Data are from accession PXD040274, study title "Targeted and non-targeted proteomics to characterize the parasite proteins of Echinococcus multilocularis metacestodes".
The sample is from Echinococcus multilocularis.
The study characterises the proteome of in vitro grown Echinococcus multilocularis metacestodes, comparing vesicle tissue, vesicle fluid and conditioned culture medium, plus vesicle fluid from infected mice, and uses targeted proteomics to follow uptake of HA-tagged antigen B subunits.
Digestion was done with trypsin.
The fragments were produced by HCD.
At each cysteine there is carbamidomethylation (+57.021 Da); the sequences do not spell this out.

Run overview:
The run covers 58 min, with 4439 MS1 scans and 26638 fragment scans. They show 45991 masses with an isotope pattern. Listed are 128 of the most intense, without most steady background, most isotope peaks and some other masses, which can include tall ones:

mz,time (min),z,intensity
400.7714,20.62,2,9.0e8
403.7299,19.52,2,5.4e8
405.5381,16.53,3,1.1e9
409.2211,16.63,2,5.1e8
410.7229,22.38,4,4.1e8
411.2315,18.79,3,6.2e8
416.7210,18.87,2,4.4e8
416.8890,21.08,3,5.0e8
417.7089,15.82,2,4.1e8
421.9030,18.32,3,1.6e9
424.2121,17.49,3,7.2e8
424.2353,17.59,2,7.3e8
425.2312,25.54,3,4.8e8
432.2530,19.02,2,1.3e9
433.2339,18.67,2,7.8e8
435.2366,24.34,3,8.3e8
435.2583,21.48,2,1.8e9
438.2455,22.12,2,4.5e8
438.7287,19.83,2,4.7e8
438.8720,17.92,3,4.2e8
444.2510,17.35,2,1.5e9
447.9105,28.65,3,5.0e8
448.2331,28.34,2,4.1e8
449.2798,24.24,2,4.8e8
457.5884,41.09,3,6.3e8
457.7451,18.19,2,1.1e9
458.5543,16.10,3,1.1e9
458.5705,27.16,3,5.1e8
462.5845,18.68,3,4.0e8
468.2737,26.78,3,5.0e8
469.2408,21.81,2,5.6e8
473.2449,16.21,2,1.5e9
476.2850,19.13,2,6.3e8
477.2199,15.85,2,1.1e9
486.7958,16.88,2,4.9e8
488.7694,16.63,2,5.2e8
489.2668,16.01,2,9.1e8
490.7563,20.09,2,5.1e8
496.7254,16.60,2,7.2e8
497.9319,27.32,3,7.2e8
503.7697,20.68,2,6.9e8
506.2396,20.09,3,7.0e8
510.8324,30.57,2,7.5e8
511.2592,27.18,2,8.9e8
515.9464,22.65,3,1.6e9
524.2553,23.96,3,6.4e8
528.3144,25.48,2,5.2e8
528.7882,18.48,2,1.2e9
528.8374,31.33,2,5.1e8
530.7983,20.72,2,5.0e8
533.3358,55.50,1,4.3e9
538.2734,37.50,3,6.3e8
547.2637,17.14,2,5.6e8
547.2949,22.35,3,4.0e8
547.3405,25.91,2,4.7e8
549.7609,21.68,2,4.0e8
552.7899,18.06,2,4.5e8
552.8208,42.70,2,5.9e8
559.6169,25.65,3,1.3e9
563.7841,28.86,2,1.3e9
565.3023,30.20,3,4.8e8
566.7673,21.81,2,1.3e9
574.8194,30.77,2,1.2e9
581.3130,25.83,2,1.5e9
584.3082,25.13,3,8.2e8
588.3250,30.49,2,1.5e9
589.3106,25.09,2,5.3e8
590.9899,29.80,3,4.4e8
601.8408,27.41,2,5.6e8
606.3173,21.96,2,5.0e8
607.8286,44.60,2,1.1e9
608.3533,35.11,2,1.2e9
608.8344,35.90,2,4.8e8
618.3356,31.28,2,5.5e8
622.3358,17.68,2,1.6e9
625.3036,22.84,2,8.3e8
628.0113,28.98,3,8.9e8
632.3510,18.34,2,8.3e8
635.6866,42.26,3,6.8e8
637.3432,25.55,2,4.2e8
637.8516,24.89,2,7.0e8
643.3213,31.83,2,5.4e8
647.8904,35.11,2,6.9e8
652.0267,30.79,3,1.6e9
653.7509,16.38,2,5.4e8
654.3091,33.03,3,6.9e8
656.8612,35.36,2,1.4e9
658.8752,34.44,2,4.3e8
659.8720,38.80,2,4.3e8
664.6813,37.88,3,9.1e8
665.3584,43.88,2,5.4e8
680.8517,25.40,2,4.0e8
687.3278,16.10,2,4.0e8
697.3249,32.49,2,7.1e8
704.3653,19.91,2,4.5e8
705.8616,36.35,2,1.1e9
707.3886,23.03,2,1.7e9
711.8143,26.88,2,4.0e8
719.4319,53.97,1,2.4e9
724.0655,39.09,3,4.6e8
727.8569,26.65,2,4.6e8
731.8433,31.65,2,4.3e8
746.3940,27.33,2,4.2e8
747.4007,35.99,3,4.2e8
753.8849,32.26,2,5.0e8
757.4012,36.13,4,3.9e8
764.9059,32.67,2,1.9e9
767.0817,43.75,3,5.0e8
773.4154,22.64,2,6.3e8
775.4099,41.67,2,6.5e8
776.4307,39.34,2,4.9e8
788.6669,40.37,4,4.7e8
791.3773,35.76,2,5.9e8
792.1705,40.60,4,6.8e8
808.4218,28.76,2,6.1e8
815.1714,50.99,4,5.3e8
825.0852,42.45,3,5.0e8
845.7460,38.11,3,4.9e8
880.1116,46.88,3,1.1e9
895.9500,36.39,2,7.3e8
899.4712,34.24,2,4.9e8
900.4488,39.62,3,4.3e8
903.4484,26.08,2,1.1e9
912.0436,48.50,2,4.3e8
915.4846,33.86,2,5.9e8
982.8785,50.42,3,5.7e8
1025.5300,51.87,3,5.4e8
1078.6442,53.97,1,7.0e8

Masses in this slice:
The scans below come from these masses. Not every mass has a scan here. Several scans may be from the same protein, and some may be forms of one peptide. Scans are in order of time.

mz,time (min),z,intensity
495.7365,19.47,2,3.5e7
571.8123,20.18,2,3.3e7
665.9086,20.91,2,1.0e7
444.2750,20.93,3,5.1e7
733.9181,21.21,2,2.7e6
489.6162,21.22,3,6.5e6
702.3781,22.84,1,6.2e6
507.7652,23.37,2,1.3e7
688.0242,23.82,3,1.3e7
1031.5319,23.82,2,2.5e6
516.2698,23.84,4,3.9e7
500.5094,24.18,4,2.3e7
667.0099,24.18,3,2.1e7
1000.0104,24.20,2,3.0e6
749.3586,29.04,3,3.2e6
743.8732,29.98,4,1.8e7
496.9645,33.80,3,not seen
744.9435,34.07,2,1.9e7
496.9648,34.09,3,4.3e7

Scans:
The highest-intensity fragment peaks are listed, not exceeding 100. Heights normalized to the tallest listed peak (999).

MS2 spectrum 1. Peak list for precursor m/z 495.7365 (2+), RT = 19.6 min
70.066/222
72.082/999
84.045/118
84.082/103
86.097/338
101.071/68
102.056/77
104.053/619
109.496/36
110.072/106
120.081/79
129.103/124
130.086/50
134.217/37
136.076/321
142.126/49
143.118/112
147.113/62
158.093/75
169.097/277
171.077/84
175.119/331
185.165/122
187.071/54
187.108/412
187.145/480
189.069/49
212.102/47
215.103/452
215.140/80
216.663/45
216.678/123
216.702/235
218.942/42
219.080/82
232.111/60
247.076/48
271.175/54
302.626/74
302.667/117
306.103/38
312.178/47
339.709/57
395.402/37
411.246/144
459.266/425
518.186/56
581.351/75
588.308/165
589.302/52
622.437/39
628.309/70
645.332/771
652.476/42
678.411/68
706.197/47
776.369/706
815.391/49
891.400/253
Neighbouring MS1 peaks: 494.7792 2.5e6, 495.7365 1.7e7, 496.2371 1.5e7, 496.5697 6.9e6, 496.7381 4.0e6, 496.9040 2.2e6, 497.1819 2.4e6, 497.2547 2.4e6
Peak annotations:
  175.119 y1
  459.266 y4
  588.308 y5
  645.332 y6
  776.369 y7
  891.400 y8
  215.103 b2
  158.093 y1-NH3
  271.175 y2-NH3
  628.309 y6-NH3
  187.108 a2
  187.071 int GE
  189.069 int MG
  219.080 int DM-CO
  247.076 int DM
  72.082 Imm-V
  84.045 Imm-E-H2O
  86.097 Imm-L/I
  102.056 Imm-E
  104.053 Imm-M
Possible sequences:
- VDMGEGNLR (0.99)
Protein: Aminoacyl tRNA synthase complex interacting (EmuJ_001100200, A0A068YIZ3)

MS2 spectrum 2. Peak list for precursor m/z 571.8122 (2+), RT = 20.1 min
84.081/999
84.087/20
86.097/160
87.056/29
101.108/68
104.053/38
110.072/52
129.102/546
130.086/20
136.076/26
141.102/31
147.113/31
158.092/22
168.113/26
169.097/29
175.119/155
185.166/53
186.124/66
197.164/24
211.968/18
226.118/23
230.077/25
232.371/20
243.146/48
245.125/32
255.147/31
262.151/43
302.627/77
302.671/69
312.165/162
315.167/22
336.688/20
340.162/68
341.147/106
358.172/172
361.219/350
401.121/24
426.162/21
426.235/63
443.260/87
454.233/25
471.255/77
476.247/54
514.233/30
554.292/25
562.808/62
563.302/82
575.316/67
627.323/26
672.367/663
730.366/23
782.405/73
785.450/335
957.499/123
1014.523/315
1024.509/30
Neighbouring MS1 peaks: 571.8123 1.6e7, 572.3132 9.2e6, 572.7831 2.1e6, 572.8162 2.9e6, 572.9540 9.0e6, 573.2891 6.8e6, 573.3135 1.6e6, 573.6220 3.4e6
Peak annotations:
  175.119 y1
  262.151 y2
  361.219 y3
  476.247 y4
  575.316 y5
  672.367 y6
  336.688 y6^2
  785.450 y7
  957.499 y9
  1014.523 y10
  186.124 b2
  243.146 b3
  358.172 b4
  471.255 b5
  782.405 b8
  158.092 y1-NH3
  245.125 y2-NH3
  168.113 b2-H2O
  169.097 b2-NH3
  226.118 b3-NH3
  340.162 b4-H2O
  341.147 b4-NH3
  454.233 b5-NH3
  101.108 a1
  443.260 a5
  562.808 precursor-H2O^2
  563.302 precursor-NH3^2
  230.077 int GGD
  84.081 Imm-K-NH3
  86.097 Imm-L/I
Possible sequences:
- KGGDLPVDVSR (0.99)
Protein: Aminoacyl tRNA synthase complex interacting (EmuJ_001100200, A0A068YIZ3)

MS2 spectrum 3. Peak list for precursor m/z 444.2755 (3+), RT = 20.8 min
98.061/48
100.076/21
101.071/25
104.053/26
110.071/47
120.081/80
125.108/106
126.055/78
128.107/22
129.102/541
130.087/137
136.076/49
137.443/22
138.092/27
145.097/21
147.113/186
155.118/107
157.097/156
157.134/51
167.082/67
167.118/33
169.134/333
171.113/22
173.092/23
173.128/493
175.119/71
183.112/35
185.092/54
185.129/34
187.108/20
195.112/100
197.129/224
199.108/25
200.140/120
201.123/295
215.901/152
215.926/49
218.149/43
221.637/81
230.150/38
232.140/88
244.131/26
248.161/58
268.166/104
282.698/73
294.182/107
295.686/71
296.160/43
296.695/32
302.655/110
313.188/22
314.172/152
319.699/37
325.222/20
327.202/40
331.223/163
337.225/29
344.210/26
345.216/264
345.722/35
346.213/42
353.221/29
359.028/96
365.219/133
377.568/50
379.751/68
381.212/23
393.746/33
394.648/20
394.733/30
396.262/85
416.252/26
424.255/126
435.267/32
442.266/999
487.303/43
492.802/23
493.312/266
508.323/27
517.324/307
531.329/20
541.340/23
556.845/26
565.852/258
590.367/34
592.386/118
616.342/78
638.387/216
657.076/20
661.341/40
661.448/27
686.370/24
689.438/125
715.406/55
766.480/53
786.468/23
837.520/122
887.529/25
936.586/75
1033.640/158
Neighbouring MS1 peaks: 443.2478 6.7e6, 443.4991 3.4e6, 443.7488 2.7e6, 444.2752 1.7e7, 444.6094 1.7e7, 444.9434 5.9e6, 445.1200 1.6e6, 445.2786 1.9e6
Peak annotations:
  147.113 y1
  248.161 y2
  345.216 y3
  442.266 y4
  221.637 y4^2
  541.340 y5
  638.387 y6
  319.699 y6^2
  766.480 y7
  837.520 y8
  936.586 y9
  1033.640 y10
  517.324 y10^2
  565.852 y11^2
  377.568 y11^3
  201.123 b2
  129.102 y1-H2O
  130.087 y1-NH3
  230.150 y2-H2O
  327.202 y3-H2O
  424.255 y4-H2O
  508.323 y10-H2O^2
  556.845 y11-H2O^2
  183.112 b2-H2O
  173.128 a2
  157.097 int SP-CO
  167.082 int SP-H2O
  167.118 int PP-CO
  169.134 int PV-CO
  171.113 int VA
  185.092 int SP
  195.112 int PP
  197.129 int PV
  199.108 int PT
  200.140 int AK
  268.166 int PVA
  294.182 int PPV
  296.160 int PPT
  325.222 int KPV
  365.219 int PPVA
  381.212 int SPPV
  396.262 int PVAK
  493.312 int PPVAK
  590.367 int PPVAKP
  592.386 int PVAKPV
Possible sequences:
- LSPPVAKPVPPTK (0.99)
Protein: Aminoacyl tRNA synthase complex interacting (EmuJ_001100200, A0A068YIZ3)

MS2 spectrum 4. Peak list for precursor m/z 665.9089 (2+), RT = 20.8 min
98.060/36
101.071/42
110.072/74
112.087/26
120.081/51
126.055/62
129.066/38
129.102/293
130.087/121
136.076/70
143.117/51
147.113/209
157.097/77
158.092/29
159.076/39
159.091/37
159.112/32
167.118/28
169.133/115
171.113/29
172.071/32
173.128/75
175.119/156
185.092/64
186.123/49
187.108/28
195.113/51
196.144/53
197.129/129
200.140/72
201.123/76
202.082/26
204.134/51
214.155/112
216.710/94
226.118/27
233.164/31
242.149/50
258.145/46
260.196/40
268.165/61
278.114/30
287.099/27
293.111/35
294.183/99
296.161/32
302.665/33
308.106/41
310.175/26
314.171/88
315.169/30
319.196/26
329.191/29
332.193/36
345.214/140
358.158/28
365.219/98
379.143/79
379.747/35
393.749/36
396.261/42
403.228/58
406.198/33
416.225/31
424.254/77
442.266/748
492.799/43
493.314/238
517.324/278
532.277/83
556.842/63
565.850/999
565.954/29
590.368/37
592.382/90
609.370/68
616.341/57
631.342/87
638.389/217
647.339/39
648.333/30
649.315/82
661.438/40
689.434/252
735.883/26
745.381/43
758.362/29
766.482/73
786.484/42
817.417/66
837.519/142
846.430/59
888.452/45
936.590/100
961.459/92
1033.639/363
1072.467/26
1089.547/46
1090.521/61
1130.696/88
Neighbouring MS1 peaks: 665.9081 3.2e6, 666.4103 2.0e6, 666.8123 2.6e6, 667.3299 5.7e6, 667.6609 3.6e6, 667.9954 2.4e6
Same neutral mass as scan 3, in a different charge state and at about the same time. The peaks in common include scan 3's y4, y6, y7, y8, y9, y10, y10^2 and y11^2.
Peak annotations:
  147.113 y1
  345.214 y3
  442.266 y4
  638.389 y6
  766.482 y7
  837.519 y8
  936.590 y9
  1033.639 y10
  517.324 y10^2
  1130.696 y11
  565.850 y11^2
  609.370 y12^2
  201.123 b2
  129.102 y1-H2O
  130.087 y1-NH3
  424.254 y4-H2O
  556.842 y11-H2O^2
  173.128 a2
  143.117 int VA-CO
  157.097 int SP-CO
  167.118 int PP-CO
  169.133 int PV-CO
  171.113 int VA
  185.092 int SP
  195.113 int PP
  197.129 int PV
  200.140 int AK
  268.165 int PVA
  294.183 int PPV
  296.161 int PPT
  365.219 int PPVA
  396.261 int PVAK
  493.314 int PPVAK
  590.368 int PPVAKP
  592.382 int PVAKPV
Possible sequences:
- LSPPVAKPVPPTK (0.99)
Protein: Aminoacyl tRNA synthase complex interacting (EmuJ_001100200, A0A068YIZ3)
Probably mixed in: ASNGDAWVEAQGK (2+, m/z 666.81): b2 159.076, y2 204.134, y3 332.193, y4 403.228, y5 532.277, y6 631.342, y7 817.417, y8 888.452

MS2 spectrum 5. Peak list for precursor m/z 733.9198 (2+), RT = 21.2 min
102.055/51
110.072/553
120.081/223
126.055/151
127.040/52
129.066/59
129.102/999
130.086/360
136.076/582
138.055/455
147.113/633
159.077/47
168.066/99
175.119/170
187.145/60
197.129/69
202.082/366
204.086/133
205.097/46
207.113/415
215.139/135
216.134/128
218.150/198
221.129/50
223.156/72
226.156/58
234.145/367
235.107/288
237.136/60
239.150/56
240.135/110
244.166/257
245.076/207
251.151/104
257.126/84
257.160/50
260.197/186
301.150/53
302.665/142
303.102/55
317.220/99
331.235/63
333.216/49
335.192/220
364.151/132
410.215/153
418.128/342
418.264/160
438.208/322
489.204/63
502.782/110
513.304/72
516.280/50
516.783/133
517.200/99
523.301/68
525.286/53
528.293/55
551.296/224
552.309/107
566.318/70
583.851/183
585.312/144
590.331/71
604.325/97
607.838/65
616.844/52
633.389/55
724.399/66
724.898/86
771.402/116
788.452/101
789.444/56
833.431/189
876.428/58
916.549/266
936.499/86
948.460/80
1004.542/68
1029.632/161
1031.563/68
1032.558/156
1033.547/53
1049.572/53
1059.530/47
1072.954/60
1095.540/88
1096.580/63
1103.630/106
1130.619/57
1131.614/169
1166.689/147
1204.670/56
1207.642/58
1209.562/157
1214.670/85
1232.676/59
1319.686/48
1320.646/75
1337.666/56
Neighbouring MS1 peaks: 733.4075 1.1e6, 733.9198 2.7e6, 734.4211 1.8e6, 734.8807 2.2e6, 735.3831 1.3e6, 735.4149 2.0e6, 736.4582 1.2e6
Peak annotations:
  147.113 y1
  260.197 y2
  331.235 y3
  418.264 y4
  788.452 y7
  916.549 y8
  1029.632 y9
  1166.689 y10
  583.851 y10^2
  633.389 y11^2
  202.082 b2
  301.150 b3
  438.208 b4
  551.296 b5
  936.499 b8
  1049.572 b9
  525.286 b9^2
  1207.642 b11
  604.325 b11^2
  129.102 y1-H2O
  130.086 y1-NH3
  789.444 b7-H2O
  1031.563 b9-H2O
  1032.558 b9-NH3
  516.280 b9-H2O^2
  516.783 b9-NH3^2
  410.215 a4
  523.301 a5
  102.055 Imm-E
  110.072 Imm-H
Possible sequences:
- SNVHLKQEISALK (0.99)
Protein: Aminoacyl tRNA synthase complex interacting (EmuJ_001100200, A0A068YIZ3)

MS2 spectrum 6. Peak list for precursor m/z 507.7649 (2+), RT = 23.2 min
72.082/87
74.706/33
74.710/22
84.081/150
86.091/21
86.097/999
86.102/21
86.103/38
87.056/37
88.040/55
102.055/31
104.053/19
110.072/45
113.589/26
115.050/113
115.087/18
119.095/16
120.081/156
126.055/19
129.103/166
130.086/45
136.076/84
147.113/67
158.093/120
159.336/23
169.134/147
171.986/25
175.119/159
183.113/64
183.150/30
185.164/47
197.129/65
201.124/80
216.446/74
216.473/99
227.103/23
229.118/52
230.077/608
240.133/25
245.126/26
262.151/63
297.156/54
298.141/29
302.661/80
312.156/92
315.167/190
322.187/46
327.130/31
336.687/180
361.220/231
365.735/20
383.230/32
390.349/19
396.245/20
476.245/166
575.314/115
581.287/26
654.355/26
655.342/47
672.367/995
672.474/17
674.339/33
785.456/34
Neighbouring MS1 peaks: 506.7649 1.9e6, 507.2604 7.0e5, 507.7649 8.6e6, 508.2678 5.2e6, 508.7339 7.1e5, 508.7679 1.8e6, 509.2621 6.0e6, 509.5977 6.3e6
Against scan 2, this peptide measures about 128.09 Da lighter. Shared peaks include that scan's y1, y2, y3, y4, y5, y6, y6^2 and y7. Moved by the same mass: scan 2's b3 to 115.050 (b2 here), b4 to 230.077 (b3 here).
Peak annotations:
  175.119 y1
  262.151 y2
  361.220 y3
  476.245 y4
  575.314 y5
  672.367 y6
  336.687 y6^2
  785.456 y7
  115.050 b2
  230.077 b3
  158.093 y1-NH3
  245.126 y2-NH3
  654.355 y6-H2O
  655.342 y6-NH3
  87.056 a2
  169.134 int PV-CO
  197.129 int PV
  201.124 int DL-CO
  229.118 int DL
  312.156 int PVD
  72.082 Imm-V
  86.097 Imm-L/I
  88.040 Imm-D
Possible sequences:
- GGDLPVDVSR (0.99)
Protein: Aminoacyl tRNA synthase complex interacting (EmuJ_001100200, A0A068YIZ3)

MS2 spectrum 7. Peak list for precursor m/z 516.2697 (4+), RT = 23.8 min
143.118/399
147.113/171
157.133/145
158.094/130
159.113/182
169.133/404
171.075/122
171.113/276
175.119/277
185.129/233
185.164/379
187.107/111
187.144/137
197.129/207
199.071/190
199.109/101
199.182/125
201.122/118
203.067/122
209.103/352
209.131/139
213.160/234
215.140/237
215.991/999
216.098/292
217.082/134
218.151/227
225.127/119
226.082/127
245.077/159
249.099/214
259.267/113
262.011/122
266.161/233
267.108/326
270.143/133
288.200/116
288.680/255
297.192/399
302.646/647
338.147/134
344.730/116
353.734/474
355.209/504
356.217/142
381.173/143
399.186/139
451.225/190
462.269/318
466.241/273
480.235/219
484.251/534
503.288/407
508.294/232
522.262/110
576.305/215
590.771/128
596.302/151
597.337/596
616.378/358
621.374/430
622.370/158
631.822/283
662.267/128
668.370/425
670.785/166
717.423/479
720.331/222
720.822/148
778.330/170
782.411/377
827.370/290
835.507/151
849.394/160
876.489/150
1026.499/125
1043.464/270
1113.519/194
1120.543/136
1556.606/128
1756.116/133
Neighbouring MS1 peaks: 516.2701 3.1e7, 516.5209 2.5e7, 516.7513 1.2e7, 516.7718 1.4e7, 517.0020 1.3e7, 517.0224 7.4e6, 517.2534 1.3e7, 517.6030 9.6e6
Peak annotations:
  147.113 y1
  218.151 y2
  355.209 y3
  484.251 y4
  597.337 y5
  668.370 y6
  782.411 y7
  1026.499 y9
  1113.519 y10
  266.161 b2
  508.294 b4
  621.374 b5
  835.507 b7
  576.305 b10^2
  201.122 y2-NH3
  466.241 y4-H2O
  717.423 b6-NH3
  631.822 b11-H2O^2
  338.147 int EHA
  356.217 int IEL
Possible sequences:
- HKIELLTNSDENAIEHAK (0.99)
Protein: Aminoacyl tRNA synthase complex interacting (EmuJ_001100200, A0A068YIZ3)

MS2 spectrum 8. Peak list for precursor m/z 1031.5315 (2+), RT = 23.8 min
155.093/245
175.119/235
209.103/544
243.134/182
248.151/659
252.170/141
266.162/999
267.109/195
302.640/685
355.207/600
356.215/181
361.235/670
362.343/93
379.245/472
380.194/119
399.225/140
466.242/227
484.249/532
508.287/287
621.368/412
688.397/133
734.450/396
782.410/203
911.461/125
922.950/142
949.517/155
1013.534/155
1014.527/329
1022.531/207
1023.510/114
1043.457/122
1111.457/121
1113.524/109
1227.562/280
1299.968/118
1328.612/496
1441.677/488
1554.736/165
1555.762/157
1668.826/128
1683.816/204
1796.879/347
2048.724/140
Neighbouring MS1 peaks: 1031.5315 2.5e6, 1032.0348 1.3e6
The same neutral mass as scan 7, at another charge and at about the same time. Shared peaks include scan 7's b2, b4, b5, y3, y4, y7 and y10.
Peak annotations:
  355.207 y3
  484.249 y4
  782.410 y7
  911.461 y8
  1113.524 y10
  1227.562 y11
  1328.612 y12
  1441.677 y13
  1683.816 y15
  1796.879 y16
  266.162 b2
  379.245 b3
  508.287 b4
  621.368 b5
  734.450 b6
  922.950 b16^2
  466.242 y4-H2O
  248.151 b2-H2O
  361.235 b3-H2O
  1022.531 precursor-H2O^2
  209.103 int HA
  243.134 int IE
  267.109 int EH
  356.215 int IEL
  380.194 int IEH
Possible sequences:
- HKIELLTNSDENAIEHAK (0.99)
Protein: Aminoacyl tRNA synthase complex interacting (EmuJ_001100200, A0A068YIZ3)

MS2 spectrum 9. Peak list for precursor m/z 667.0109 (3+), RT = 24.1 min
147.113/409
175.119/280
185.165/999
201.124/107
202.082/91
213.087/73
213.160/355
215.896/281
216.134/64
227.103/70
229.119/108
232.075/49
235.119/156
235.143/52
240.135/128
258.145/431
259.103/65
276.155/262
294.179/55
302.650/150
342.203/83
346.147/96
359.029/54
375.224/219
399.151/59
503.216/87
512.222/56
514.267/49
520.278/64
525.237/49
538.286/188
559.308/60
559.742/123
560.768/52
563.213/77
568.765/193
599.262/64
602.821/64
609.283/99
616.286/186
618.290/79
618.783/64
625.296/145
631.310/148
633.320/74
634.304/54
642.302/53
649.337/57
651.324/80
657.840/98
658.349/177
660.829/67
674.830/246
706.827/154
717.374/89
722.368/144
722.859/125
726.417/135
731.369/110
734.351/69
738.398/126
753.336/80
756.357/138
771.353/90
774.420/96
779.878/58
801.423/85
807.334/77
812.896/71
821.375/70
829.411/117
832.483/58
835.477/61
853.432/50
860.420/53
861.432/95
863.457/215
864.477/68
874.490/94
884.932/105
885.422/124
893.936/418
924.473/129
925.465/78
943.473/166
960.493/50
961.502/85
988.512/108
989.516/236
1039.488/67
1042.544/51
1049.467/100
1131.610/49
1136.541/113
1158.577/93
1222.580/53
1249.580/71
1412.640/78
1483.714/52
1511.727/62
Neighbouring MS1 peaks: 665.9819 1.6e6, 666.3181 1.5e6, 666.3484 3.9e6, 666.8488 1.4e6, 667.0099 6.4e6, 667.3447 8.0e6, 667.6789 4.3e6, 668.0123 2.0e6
Peak annotations:
  147.113 y1
  276.155 y2
  375.224 y3
  538.286 y4
  738.398 y6
  853.432 y7
  924.473 y8
  1039.488 y9
  1136.541 y10
  779.878 y13^2
  829.411 y14^2
  893.936 y15^2
  943.473 y16^2
  213.160 b2
  342.203 b3
  726.417 b6
  863.457 b7
  631.310 b11^2
  674.830 b12^2
  731.369 b13^2
  812.896 b14^2
  258.145 y2-H2O
  520.278 y4-H2O
  771.353 y13-NH3^2
  884.932 y15-H2O^2
  885.422 y15-NH3^2
  722.368 b13-H2O^2
  722.859 b13-NH3^2
  185.165 a2
  835.477 a7
  201.124 int SL
  213.087 int PD
  229.119 int VE
  235.119 int HP
  399.151 int PDAD
  599.262 int PDADSL
Possible sequences:
- IVEVERHPDADSLYVEK (0.99)
Protein: Aminoacyl tRNA synthase complex interacting (EmuJ_001100200, A0A068YIZ3)

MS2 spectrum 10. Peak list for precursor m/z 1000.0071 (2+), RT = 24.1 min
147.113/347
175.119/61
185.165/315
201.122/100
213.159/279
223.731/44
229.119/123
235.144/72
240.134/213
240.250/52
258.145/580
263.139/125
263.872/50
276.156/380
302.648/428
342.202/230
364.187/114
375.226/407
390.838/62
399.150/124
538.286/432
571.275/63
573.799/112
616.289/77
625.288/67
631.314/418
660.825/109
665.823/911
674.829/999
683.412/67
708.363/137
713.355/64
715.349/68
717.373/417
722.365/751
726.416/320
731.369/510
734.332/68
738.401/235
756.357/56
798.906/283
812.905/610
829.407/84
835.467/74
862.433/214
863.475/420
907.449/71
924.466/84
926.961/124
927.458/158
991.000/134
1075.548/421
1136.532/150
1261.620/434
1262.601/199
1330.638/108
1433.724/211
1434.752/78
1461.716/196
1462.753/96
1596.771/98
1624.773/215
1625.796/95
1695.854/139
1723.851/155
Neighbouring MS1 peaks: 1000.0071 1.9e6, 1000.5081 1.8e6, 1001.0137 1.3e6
The same neutral mass as scan 9, at another charge and at about the same time. Recurring here: that scan's y1, y2, y3, y4, y6, y8, y10 and y14^2.
Peak annotations:
  147.113 y1
  276.156 y2
  375.226 y3
  538.286 y4
  738.401 y6
  924.466 y8
  1136.532 y10
  715.349 y12^2
  829.407 y14^2
  213.159 b2
  342.202 b3
  726.416 b6
  863.475 b7
  1075.548 b9
  573.799 b10^2
  1261.620 b11
  631.314 b11^2
  674.829 b12^2
  1461.716 b13
  731.369 b13^2
  1624.773 b14
  812.905 b14^2
  1723.851 b15
  862.433 b15^2
  926.961 b16^2
  258.145 y2-H2O
  907.449 y8-NH3
  1330.638 b12-H2O
  665.823 b12-H2O^2
  722.365 b13-H2O^2
  185.165 a2
  991.000 precursor-H2O^2
  201.122 int SL
  229.119 int VE
  235.144 int YV-CO
  263.139 int YV
  364.187 int SLY
  399.150 int PDAD
  927.458 b16^2 M+1
Possible sequences:
- IVEVERHPDADSLYVEK (0.99)
Protein: Aminoacyl tRNA synthase complex interacting (EmuJ_001100200, A0A068YIZ3)

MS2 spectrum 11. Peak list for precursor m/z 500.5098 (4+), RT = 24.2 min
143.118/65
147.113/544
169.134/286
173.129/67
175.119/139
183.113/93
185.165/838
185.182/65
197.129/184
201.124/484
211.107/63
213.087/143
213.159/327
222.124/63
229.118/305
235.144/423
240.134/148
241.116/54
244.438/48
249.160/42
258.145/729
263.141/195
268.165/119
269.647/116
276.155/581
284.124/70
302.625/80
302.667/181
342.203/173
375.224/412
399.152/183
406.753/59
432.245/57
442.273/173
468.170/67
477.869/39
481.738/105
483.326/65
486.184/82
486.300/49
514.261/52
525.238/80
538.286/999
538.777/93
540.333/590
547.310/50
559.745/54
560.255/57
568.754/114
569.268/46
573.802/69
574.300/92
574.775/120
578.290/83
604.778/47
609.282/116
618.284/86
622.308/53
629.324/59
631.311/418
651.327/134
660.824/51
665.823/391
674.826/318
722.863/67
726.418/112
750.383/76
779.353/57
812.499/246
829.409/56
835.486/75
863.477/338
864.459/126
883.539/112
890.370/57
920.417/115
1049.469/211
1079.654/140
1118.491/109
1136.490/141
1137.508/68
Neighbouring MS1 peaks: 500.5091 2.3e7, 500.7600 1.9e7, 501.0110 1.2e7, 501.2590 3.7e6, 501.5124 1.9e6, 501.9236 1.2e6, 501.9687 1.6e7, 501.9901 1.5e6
The same neutral mass as scan 9, in a different charge state and at about the same time. Shared peaks include scan 9's b7, b11^2, b12^2, y1, y2, y3, y4 and y14^2.
Peak annotations:
  147.113 y1
  276.155 y2
  375.224 y3
  538.286 y4
  269.647 y4^2
  829.409 y14^2
  629.324 y16^3
  213.159 b2
  342.203 b3
  726.418 b6
  863.477 b7
  432.245 b7^2
  573.802 b10^2
  631.311 b11^2
  674.826 b12^2
  258.145 y2-H2O
  560.255 y10-NH3^2
  622.308 b11-H2O^2
  665.823 b12-H2O^2
  722.863 b13-NH3^2
  185.165 a2
  173.129 int SL-CO
  183.113 int SL-H2O
  201.124 int SL
  211.107 int VE-H2O
  213.087 int PD
  229.118 int VE
  235.144 int YV-CO
  263.141 int YV
  284.124 int PDA
  399.152 int PDAD
  486.184 int PDADS
  514.261 int EVER
  574.300 b10^2 M+1
Possible sequences:
- IVEVERHPDADSLYVEK (0.99)
Protein: Aminoacyl tRNA synthase complex interacting (EmuJ_001100200, A0A068YIZ3)

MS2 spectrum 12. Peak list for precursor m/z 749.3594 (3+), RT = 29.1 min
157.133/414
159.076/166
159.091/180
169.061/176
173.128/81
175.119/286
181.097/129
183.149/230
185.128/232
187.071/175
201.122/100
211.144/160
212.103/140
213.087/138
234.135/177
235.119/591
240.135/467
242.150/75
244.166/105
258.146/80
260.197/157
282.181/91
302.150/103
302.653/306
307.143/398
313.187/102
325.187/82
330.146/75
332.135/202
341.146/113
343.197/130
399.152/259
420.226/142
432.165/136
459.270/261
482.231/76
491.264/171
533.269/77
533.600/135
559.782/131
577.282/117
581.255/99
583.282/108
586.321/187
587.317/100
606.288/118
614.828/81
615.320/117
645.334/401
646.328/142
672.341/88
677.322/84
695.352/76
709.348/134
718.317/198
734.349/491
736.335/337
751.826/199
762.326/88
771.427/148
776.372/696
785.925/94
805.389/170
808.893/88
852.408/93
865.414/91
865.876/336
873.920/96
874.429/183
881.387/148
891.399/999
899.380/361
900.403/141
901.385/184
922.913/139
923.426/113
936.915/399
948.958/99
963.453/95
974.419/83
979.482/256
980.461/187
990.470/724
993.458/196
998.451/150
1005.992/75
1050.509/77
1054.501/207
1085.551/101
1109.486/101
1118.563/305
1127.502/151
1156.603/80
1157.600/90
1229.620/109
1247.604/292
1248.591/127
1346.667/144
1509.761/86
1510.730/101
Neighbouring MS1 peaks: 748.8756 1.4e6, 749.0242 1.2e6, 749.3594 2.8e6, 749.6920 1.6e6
Peak annotations:
  175.119 y1
  459.270 y4
  645.334 y6
  776.372 y7
  891.399 y8
  990.470 y9
  1118.563 y10
  559.782 y10^2
  1247.604 y11
  1346.667 y12
  1054.501 y19^2
  235.119 b2
  736.335 b7
  899.380 b8
  998.451 b9
  1127.502 b10
  332.135 b3-H2O
  718.317 b7-H2O
  881.387 b8-H2O
  980.461 b9-H2O
  1109.486 b10-H2O
  343.197 int KVD
  399.152 int PDAD
Possible sequences:
- HPDADSLYVEKVDMGEGNLR picked at isotope +1 (0.99)
Protein: Aminoacyl tRNA synthase complex interacting (EmuJ_001100200, A0A068YIZ3)

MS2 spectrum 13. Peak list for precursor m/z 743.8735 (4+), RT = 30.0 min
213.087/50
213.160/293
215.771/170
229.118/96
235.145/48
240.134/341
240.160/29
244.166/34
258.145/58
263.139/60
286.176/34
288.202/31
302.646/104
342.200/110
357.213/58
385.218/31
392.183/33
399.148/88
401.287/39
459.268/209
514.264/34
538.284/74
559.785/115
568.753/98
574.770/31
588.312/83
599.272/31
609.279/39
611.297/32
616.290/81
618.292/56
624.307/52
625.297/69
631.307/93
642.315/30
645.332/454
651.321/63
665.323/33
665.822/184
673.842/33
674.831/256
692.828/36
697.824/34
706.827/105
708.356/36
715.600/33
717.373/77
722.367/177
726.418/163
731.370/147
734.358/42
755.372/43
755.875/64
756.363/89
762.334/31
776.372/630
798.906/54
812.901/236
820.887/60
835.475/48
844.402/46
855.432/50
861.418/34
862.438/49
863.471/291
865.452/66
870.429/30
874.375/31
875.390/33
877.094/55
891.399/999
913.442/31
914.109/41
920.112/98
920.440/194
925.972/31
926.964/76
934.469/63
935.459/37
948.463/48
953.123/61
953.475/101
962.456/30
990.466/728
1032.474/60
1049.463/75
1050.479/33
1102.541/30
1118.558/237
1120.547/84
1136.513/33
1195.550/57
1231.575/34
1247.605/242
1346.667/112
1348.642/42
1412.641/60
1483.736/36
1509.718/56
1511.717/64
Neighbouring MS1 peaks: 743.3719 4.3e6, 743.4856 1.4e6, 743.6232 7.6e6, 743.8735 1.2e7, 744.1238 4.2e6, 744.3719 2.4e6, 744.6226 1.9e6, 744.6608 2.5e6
Peak annotations:
  288.202 y2
  459.268 y4
  588.312 y5
  645.332 y6
  776.372 y7
  891.399 y8
  990.466 y9
  1118.558 y10
  559.785 y10^2
  1247.605 y11
  624.307 y11^2
  1346.667 y12
  673.842 y12^2
  1509.718 y13
  755.372 y13^2
  855.432 y15^2
  948.463 y17^2
  877.094 y23^3
  920.112 y24^3
  953.123 y25^3
  213.160 b2
  342.200 b3
  726.418 b6
  863.471 b7
  538.284 b9^2
  631.307 b11^2
  1348.642 b12
  674.831 b12^2
  731.370 b13^2
  812.901 b14^2
  862.438 b15^2
  926.964 b16^2
  385.218 y3-NH3
  874.375 y8-NH3
  665.323 y12-NH3^2
  665.822 b12-H2O^2
  722.367 b13-H2O^2
  835.475 a7
  213.087 int PD
  229.118 int VE
  235.145 int YV-CO
  240.134 int EK-H2O
  258.145 int EK
  263.139 int YV
  357.213 int VEK
  392.183 int YVE
  399.148 int PDAD
  514.264 int EVER
  755.875 y13^2 M+1
  920.440 y24^3 M+1
Possible sequences:
- IVEVERHPDADSLYVEKVDMGEGNLR picked at isotope +2 (0.99)
Protein: Aminoacyl tRNA synthase complex interacting (EmuJ_001100200, A0A068YIZ3)

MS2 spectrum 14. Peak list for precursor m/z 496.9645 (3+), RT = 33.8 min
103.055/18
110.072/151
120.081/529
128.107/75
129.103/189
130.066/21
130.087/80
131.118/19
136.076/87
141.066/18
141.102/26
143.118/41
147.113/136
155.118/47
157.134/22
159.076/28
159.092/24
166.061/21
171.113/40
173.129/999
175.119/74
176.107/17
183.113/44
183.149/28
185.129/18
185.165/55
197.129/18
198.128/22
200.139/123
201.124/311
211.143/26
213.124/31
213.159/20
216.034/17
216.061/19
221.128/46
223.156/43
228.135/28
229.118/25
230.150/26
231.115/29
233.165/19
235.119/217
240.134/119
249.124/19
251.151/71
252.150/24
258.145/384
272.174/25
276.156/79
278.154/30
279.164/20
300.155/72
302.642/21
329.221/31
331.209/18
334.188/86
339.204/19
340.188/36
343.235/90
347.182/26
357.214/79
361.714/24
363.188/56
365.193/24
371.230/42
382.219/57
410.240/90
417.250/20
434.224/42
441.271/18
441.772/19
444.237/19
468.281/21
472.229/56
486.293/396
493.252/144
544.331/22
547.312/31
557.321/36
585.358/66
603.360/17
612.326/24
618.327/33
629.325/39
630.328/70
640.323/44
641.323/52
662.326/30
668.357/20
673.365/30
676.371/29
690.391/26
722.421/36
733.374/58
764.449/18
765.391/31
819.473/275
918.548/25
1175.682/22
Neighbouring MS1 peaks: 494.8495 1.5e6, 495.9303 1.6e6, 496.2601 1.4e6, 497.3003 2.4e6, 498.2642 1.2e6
Peak annotations:
  147.113 y1
  276.156 y2
  486.293 y4
  585.358 y5
  722.421 y6
  361.714 y6^2
  819.473 y7
  410.240 y7^2
  918.548 y8
  1175.682 y11
  201.124 b2
  129.103 y1-H2O
  130.087 y1-NH3
  258.145 y2-H2O
  130.066 y2-NH3^2
  371.230 y3-H2O
  468.281 y4-H2O
  183.113 b2-H2O
  173.129 a2
  143.118 int GL-CO
  171.113 int GL
  183.149 int PI-CO
  185.165 int VI-CO
  197.129 int VP
  211.143 int PI
  213.159 int VI
  235.119 int PH
  334.188 int VPH
  340.188 int PIE
  357.214 int VISG
  673.365 int PHVPIE
  110.072 Imm-H
Possible sequences:
- TVISGLVPHVPIEK (0.99)
Protein: Aminoacyl tRNA synthase complex interacting (EmuJ_001100200, A0A068YIZ3)

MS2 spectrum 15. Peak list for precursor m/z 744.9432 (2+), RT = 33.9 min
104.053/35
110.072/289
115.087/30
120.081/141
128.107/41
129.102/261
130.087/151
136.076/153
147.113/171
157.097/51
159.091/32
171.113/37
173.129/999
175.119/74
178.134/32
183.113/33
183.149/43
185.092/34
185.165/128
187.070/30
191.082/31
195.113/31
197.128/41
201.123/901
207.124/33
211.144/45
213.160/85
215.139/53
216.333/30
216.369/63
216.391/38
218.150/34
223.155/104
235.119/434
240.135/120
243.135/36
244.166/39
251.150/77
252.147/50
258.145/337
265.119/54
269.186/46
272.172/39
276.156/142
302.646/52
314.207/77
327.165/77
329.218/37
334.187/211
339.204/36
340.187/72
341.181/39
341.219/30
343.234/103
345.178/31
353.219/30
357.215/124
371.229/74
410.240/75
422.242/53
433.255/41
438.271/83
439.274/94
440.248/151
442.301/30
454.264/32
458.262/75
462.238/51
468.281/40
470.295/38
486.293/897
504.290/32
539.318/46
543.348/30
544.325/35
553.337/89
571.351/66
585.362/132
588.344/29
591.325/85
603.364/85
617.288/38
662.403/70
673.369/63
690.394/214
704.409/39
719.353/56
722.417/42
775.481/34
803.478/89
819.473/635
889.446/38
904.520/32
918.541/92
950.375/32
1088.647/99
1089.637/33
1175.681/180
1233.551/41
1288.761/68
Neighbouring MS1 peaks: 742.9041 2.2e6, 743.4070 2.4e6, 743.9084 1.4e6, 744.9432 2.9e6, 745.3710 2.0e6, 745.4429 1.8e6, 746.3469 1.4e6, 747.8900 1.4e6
Same neutral mass as scan 14, at another charge and at about the same time. The peaks in common include that scan's y2, y4, y5, y6, y7, y7^2, y8 and y11.
Peak annotations:
  147.113 y1
  276.156 y2
  486.293 y4
  585.362 y5
  722.417 y6
  819.473 y7
  410.240 y7^2
  918.541 y8
  1088.647 y10
  1175.681 y11
  588.344 y11^2
  1288.761 y12
  201.123 b2
  314.207 b3
  458.262 b5
  904.520 b9
  129.102 y1-H2O
  130.087 y1-NH3
  258.145 y2-H2O
  371.229 y3-H2O
  468.281 y4-H2O
  704.409 y6-H2O
  183.113 b2-H2O
  440.248 b5-H2O
  553.337 b6-H2O
  173.129 a2
  171.113 int GL
  183.149 int PI-CO
  185.165 int VI-CO
  197.128 int VP
  207.124 int PH-CO
  211.144 int PI
  213.160 int VI
  215.139 int IE-CO
  235.119 int PH
  243.135 int IE
  334.187 int VPH
  340.187 int PIE
  357.215 int VISG
  433.255 int VPHV
  544.325 int PHVPI
  673.369 int PHVPIE
  110.072 Imm-H
Possible sequences:
- TVISGLVPHVPIEK (0.99)
Protein: Aminoacyl tRNA synthase complex interacting (EmuJ_001100200, A0A068YIZ3)

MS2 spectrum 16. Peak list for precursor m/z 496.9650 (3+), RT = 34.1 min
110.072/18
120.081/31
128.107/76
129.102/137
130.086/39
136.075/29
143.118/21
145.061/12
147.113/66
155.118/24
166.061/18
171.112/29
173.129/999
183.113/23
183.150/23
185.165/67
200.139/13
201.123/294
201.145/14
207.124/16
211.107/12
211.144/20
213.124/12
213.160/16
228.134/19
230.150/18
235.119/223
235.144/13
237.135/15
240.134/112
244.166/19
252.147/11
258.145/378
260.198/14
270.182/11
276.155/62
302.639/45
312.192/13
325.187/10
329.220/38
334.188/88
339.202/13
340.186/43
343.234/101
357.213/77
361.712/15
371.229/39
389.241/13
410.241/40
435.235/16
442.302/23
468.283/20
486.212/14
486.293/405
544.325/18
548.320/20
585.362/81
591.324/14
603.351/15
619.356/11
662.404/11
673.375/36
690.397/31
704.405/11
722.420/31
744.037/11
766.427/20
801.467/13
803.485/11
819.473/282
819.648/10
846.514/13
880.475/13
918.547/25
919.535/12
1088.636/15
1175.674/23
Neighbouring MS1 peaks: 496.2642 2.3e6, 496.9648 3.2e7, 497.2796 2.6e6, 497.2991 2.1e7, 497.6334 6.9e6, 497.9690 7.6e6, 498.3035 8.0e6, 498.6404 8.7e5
The same neutral mass as scan 15, in a different charge state and at about the same time. Shared peaks include scan 15's y4, y5, y6, y7, y7^2, y8, y10 and y11.
Peak annotations:
  147.113 y1
  276.155 y2
  389.241 y3
  486.293 y4
  585.362 y5
  722.420 y6
  361.712 y6^2
  819.473 y7
  410.241 y7^2
  918.547 y8
  1088.636 y10
  1175.674 y11
  201.123 b2
  129.102 y1-H2O
  130.086 y1-NH3
  258.145 y2-H2O
  371.229 y3-H2O
  468.283 y4-H2O
  704.405 y6-H2O
  801.467 y7-H2O
  183.113 b2-H2O
  173.129 a2
  143.118 int GL-CO
  145.061 int SG
  171.112 int GL
  183.150 int PI-CO
  185.165 int VI-CO
  207.124 int PH-CO
  211.144 int PI
  213.160 int VI
  235.119 int PH
  237.135 int HV
  270.182 int GLV
  334.188 int VPH
  340.186 int PIE
  357.213 int VISG
  544.325 int PHVPI
  110.072 Imm-H
Possible sequences:
- TVISGLVPHVPIEK (0.99)
Protein: Aminoacyl tRNA synthase complex interacting (EmuJ_001100200, A0A068YIZ3)

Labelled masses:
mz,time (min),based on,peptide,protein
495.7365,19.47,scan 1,VDMGEGNLR,Aminoacyl tRNA synthase complex interacting (A0A068YIZ3)
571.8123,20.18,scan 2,KGGDLPVDVSR,Aminoacyl tRNA synthase complex interacting (A0A068YIZ3)
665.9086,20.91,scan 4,LSPPVAKPVPPTK,Aminoacyl tRNA synthase complex interacting (A0A068YIZ3)
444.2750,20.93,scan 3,LSPPVAKPVPPTK,Aminoacyl tRNA synthase complex interacting (A0A068YIZ3)
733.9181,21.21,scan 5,SNVHLKQEISALK,Aminoacyl tRNA synthase complex interacting (A0A068YIZ3)
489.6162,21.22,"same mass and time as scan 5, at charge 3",SNVHLKQEISALK,Aminoacyl tRNA synthase complex interacting (A0A068YIZ3)
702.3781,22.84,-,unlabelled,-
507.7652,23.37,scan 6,GGDLPVDVSR,Aminoacyl tRNA synthase complex interacting (A0A068YIZ3)
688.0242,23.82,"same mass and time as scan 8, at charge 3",HKIELLTNSDENAIEHAK,Aminoacyl tRNA synthase complex interacting (A0A068YIZ3)
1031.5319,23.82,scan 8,HKIELLTNSDENAIEHAK,Aminoacyl tRNA synthase complex interacting (A0A068YIZ3)
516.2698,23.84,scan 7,HKIELLTNSDENAIEHAK,Aminoacyl tRNA synthase complex interacting (A0A068YIZ3)
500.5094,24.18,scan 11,IVEVERHPDADSLYVEK,Aminoacyl tRNA synthase complex interacting (A0A068YIZ3)
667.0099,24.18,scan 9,IVEVERHPDADSLYVEK,Aminoacyl tRNA synthase complex interacting (A0A068YIZ3)
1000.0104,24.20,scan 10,IVEVERHPDADSLYVEK,Aminoacyl tRNA synthase complex interacting (A0A068YIZ3)
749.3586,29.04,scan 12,HPDADSLYVEKVDMGEGNLR picked at isotope +1,Aminoacyl tRNA synthase complex interacting (A0A068YIZ3)
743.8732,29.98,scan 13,IVEVERHPDADSLYVEKVDMGEGNLR picked at isotope +2,Aminoacyl tRNA synthase complex interacting (A0A068YIZ3)
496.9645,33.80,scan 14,TVISGLVPHVPIEK,Aminoacyl tRNA synthase complex interacting (A0A068YIZ3)
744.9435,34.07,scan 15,TVISGLVPHVPIEK,Aminoacyl tRNA synthase complex interacting (A0A068YIZ3)
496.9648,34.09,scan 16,TVISGLVPHVPIEK,Aminoacyl tRNA synthase complex interacting (A0A068YIZ3)

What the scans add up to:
- Scans 1, 2, 3, 4, 5, 6, 7, 8, 9, 10, 11, 12, 13, 14, 15 and 16: 10 peptides of Aminoacyl tRNA synthase complex interacting (EmuJ_001100200, A0A068YIZ3). These scans cover residues 28-45, 51-63, 110-122, 126-136 and 144-183 of its 299 residues.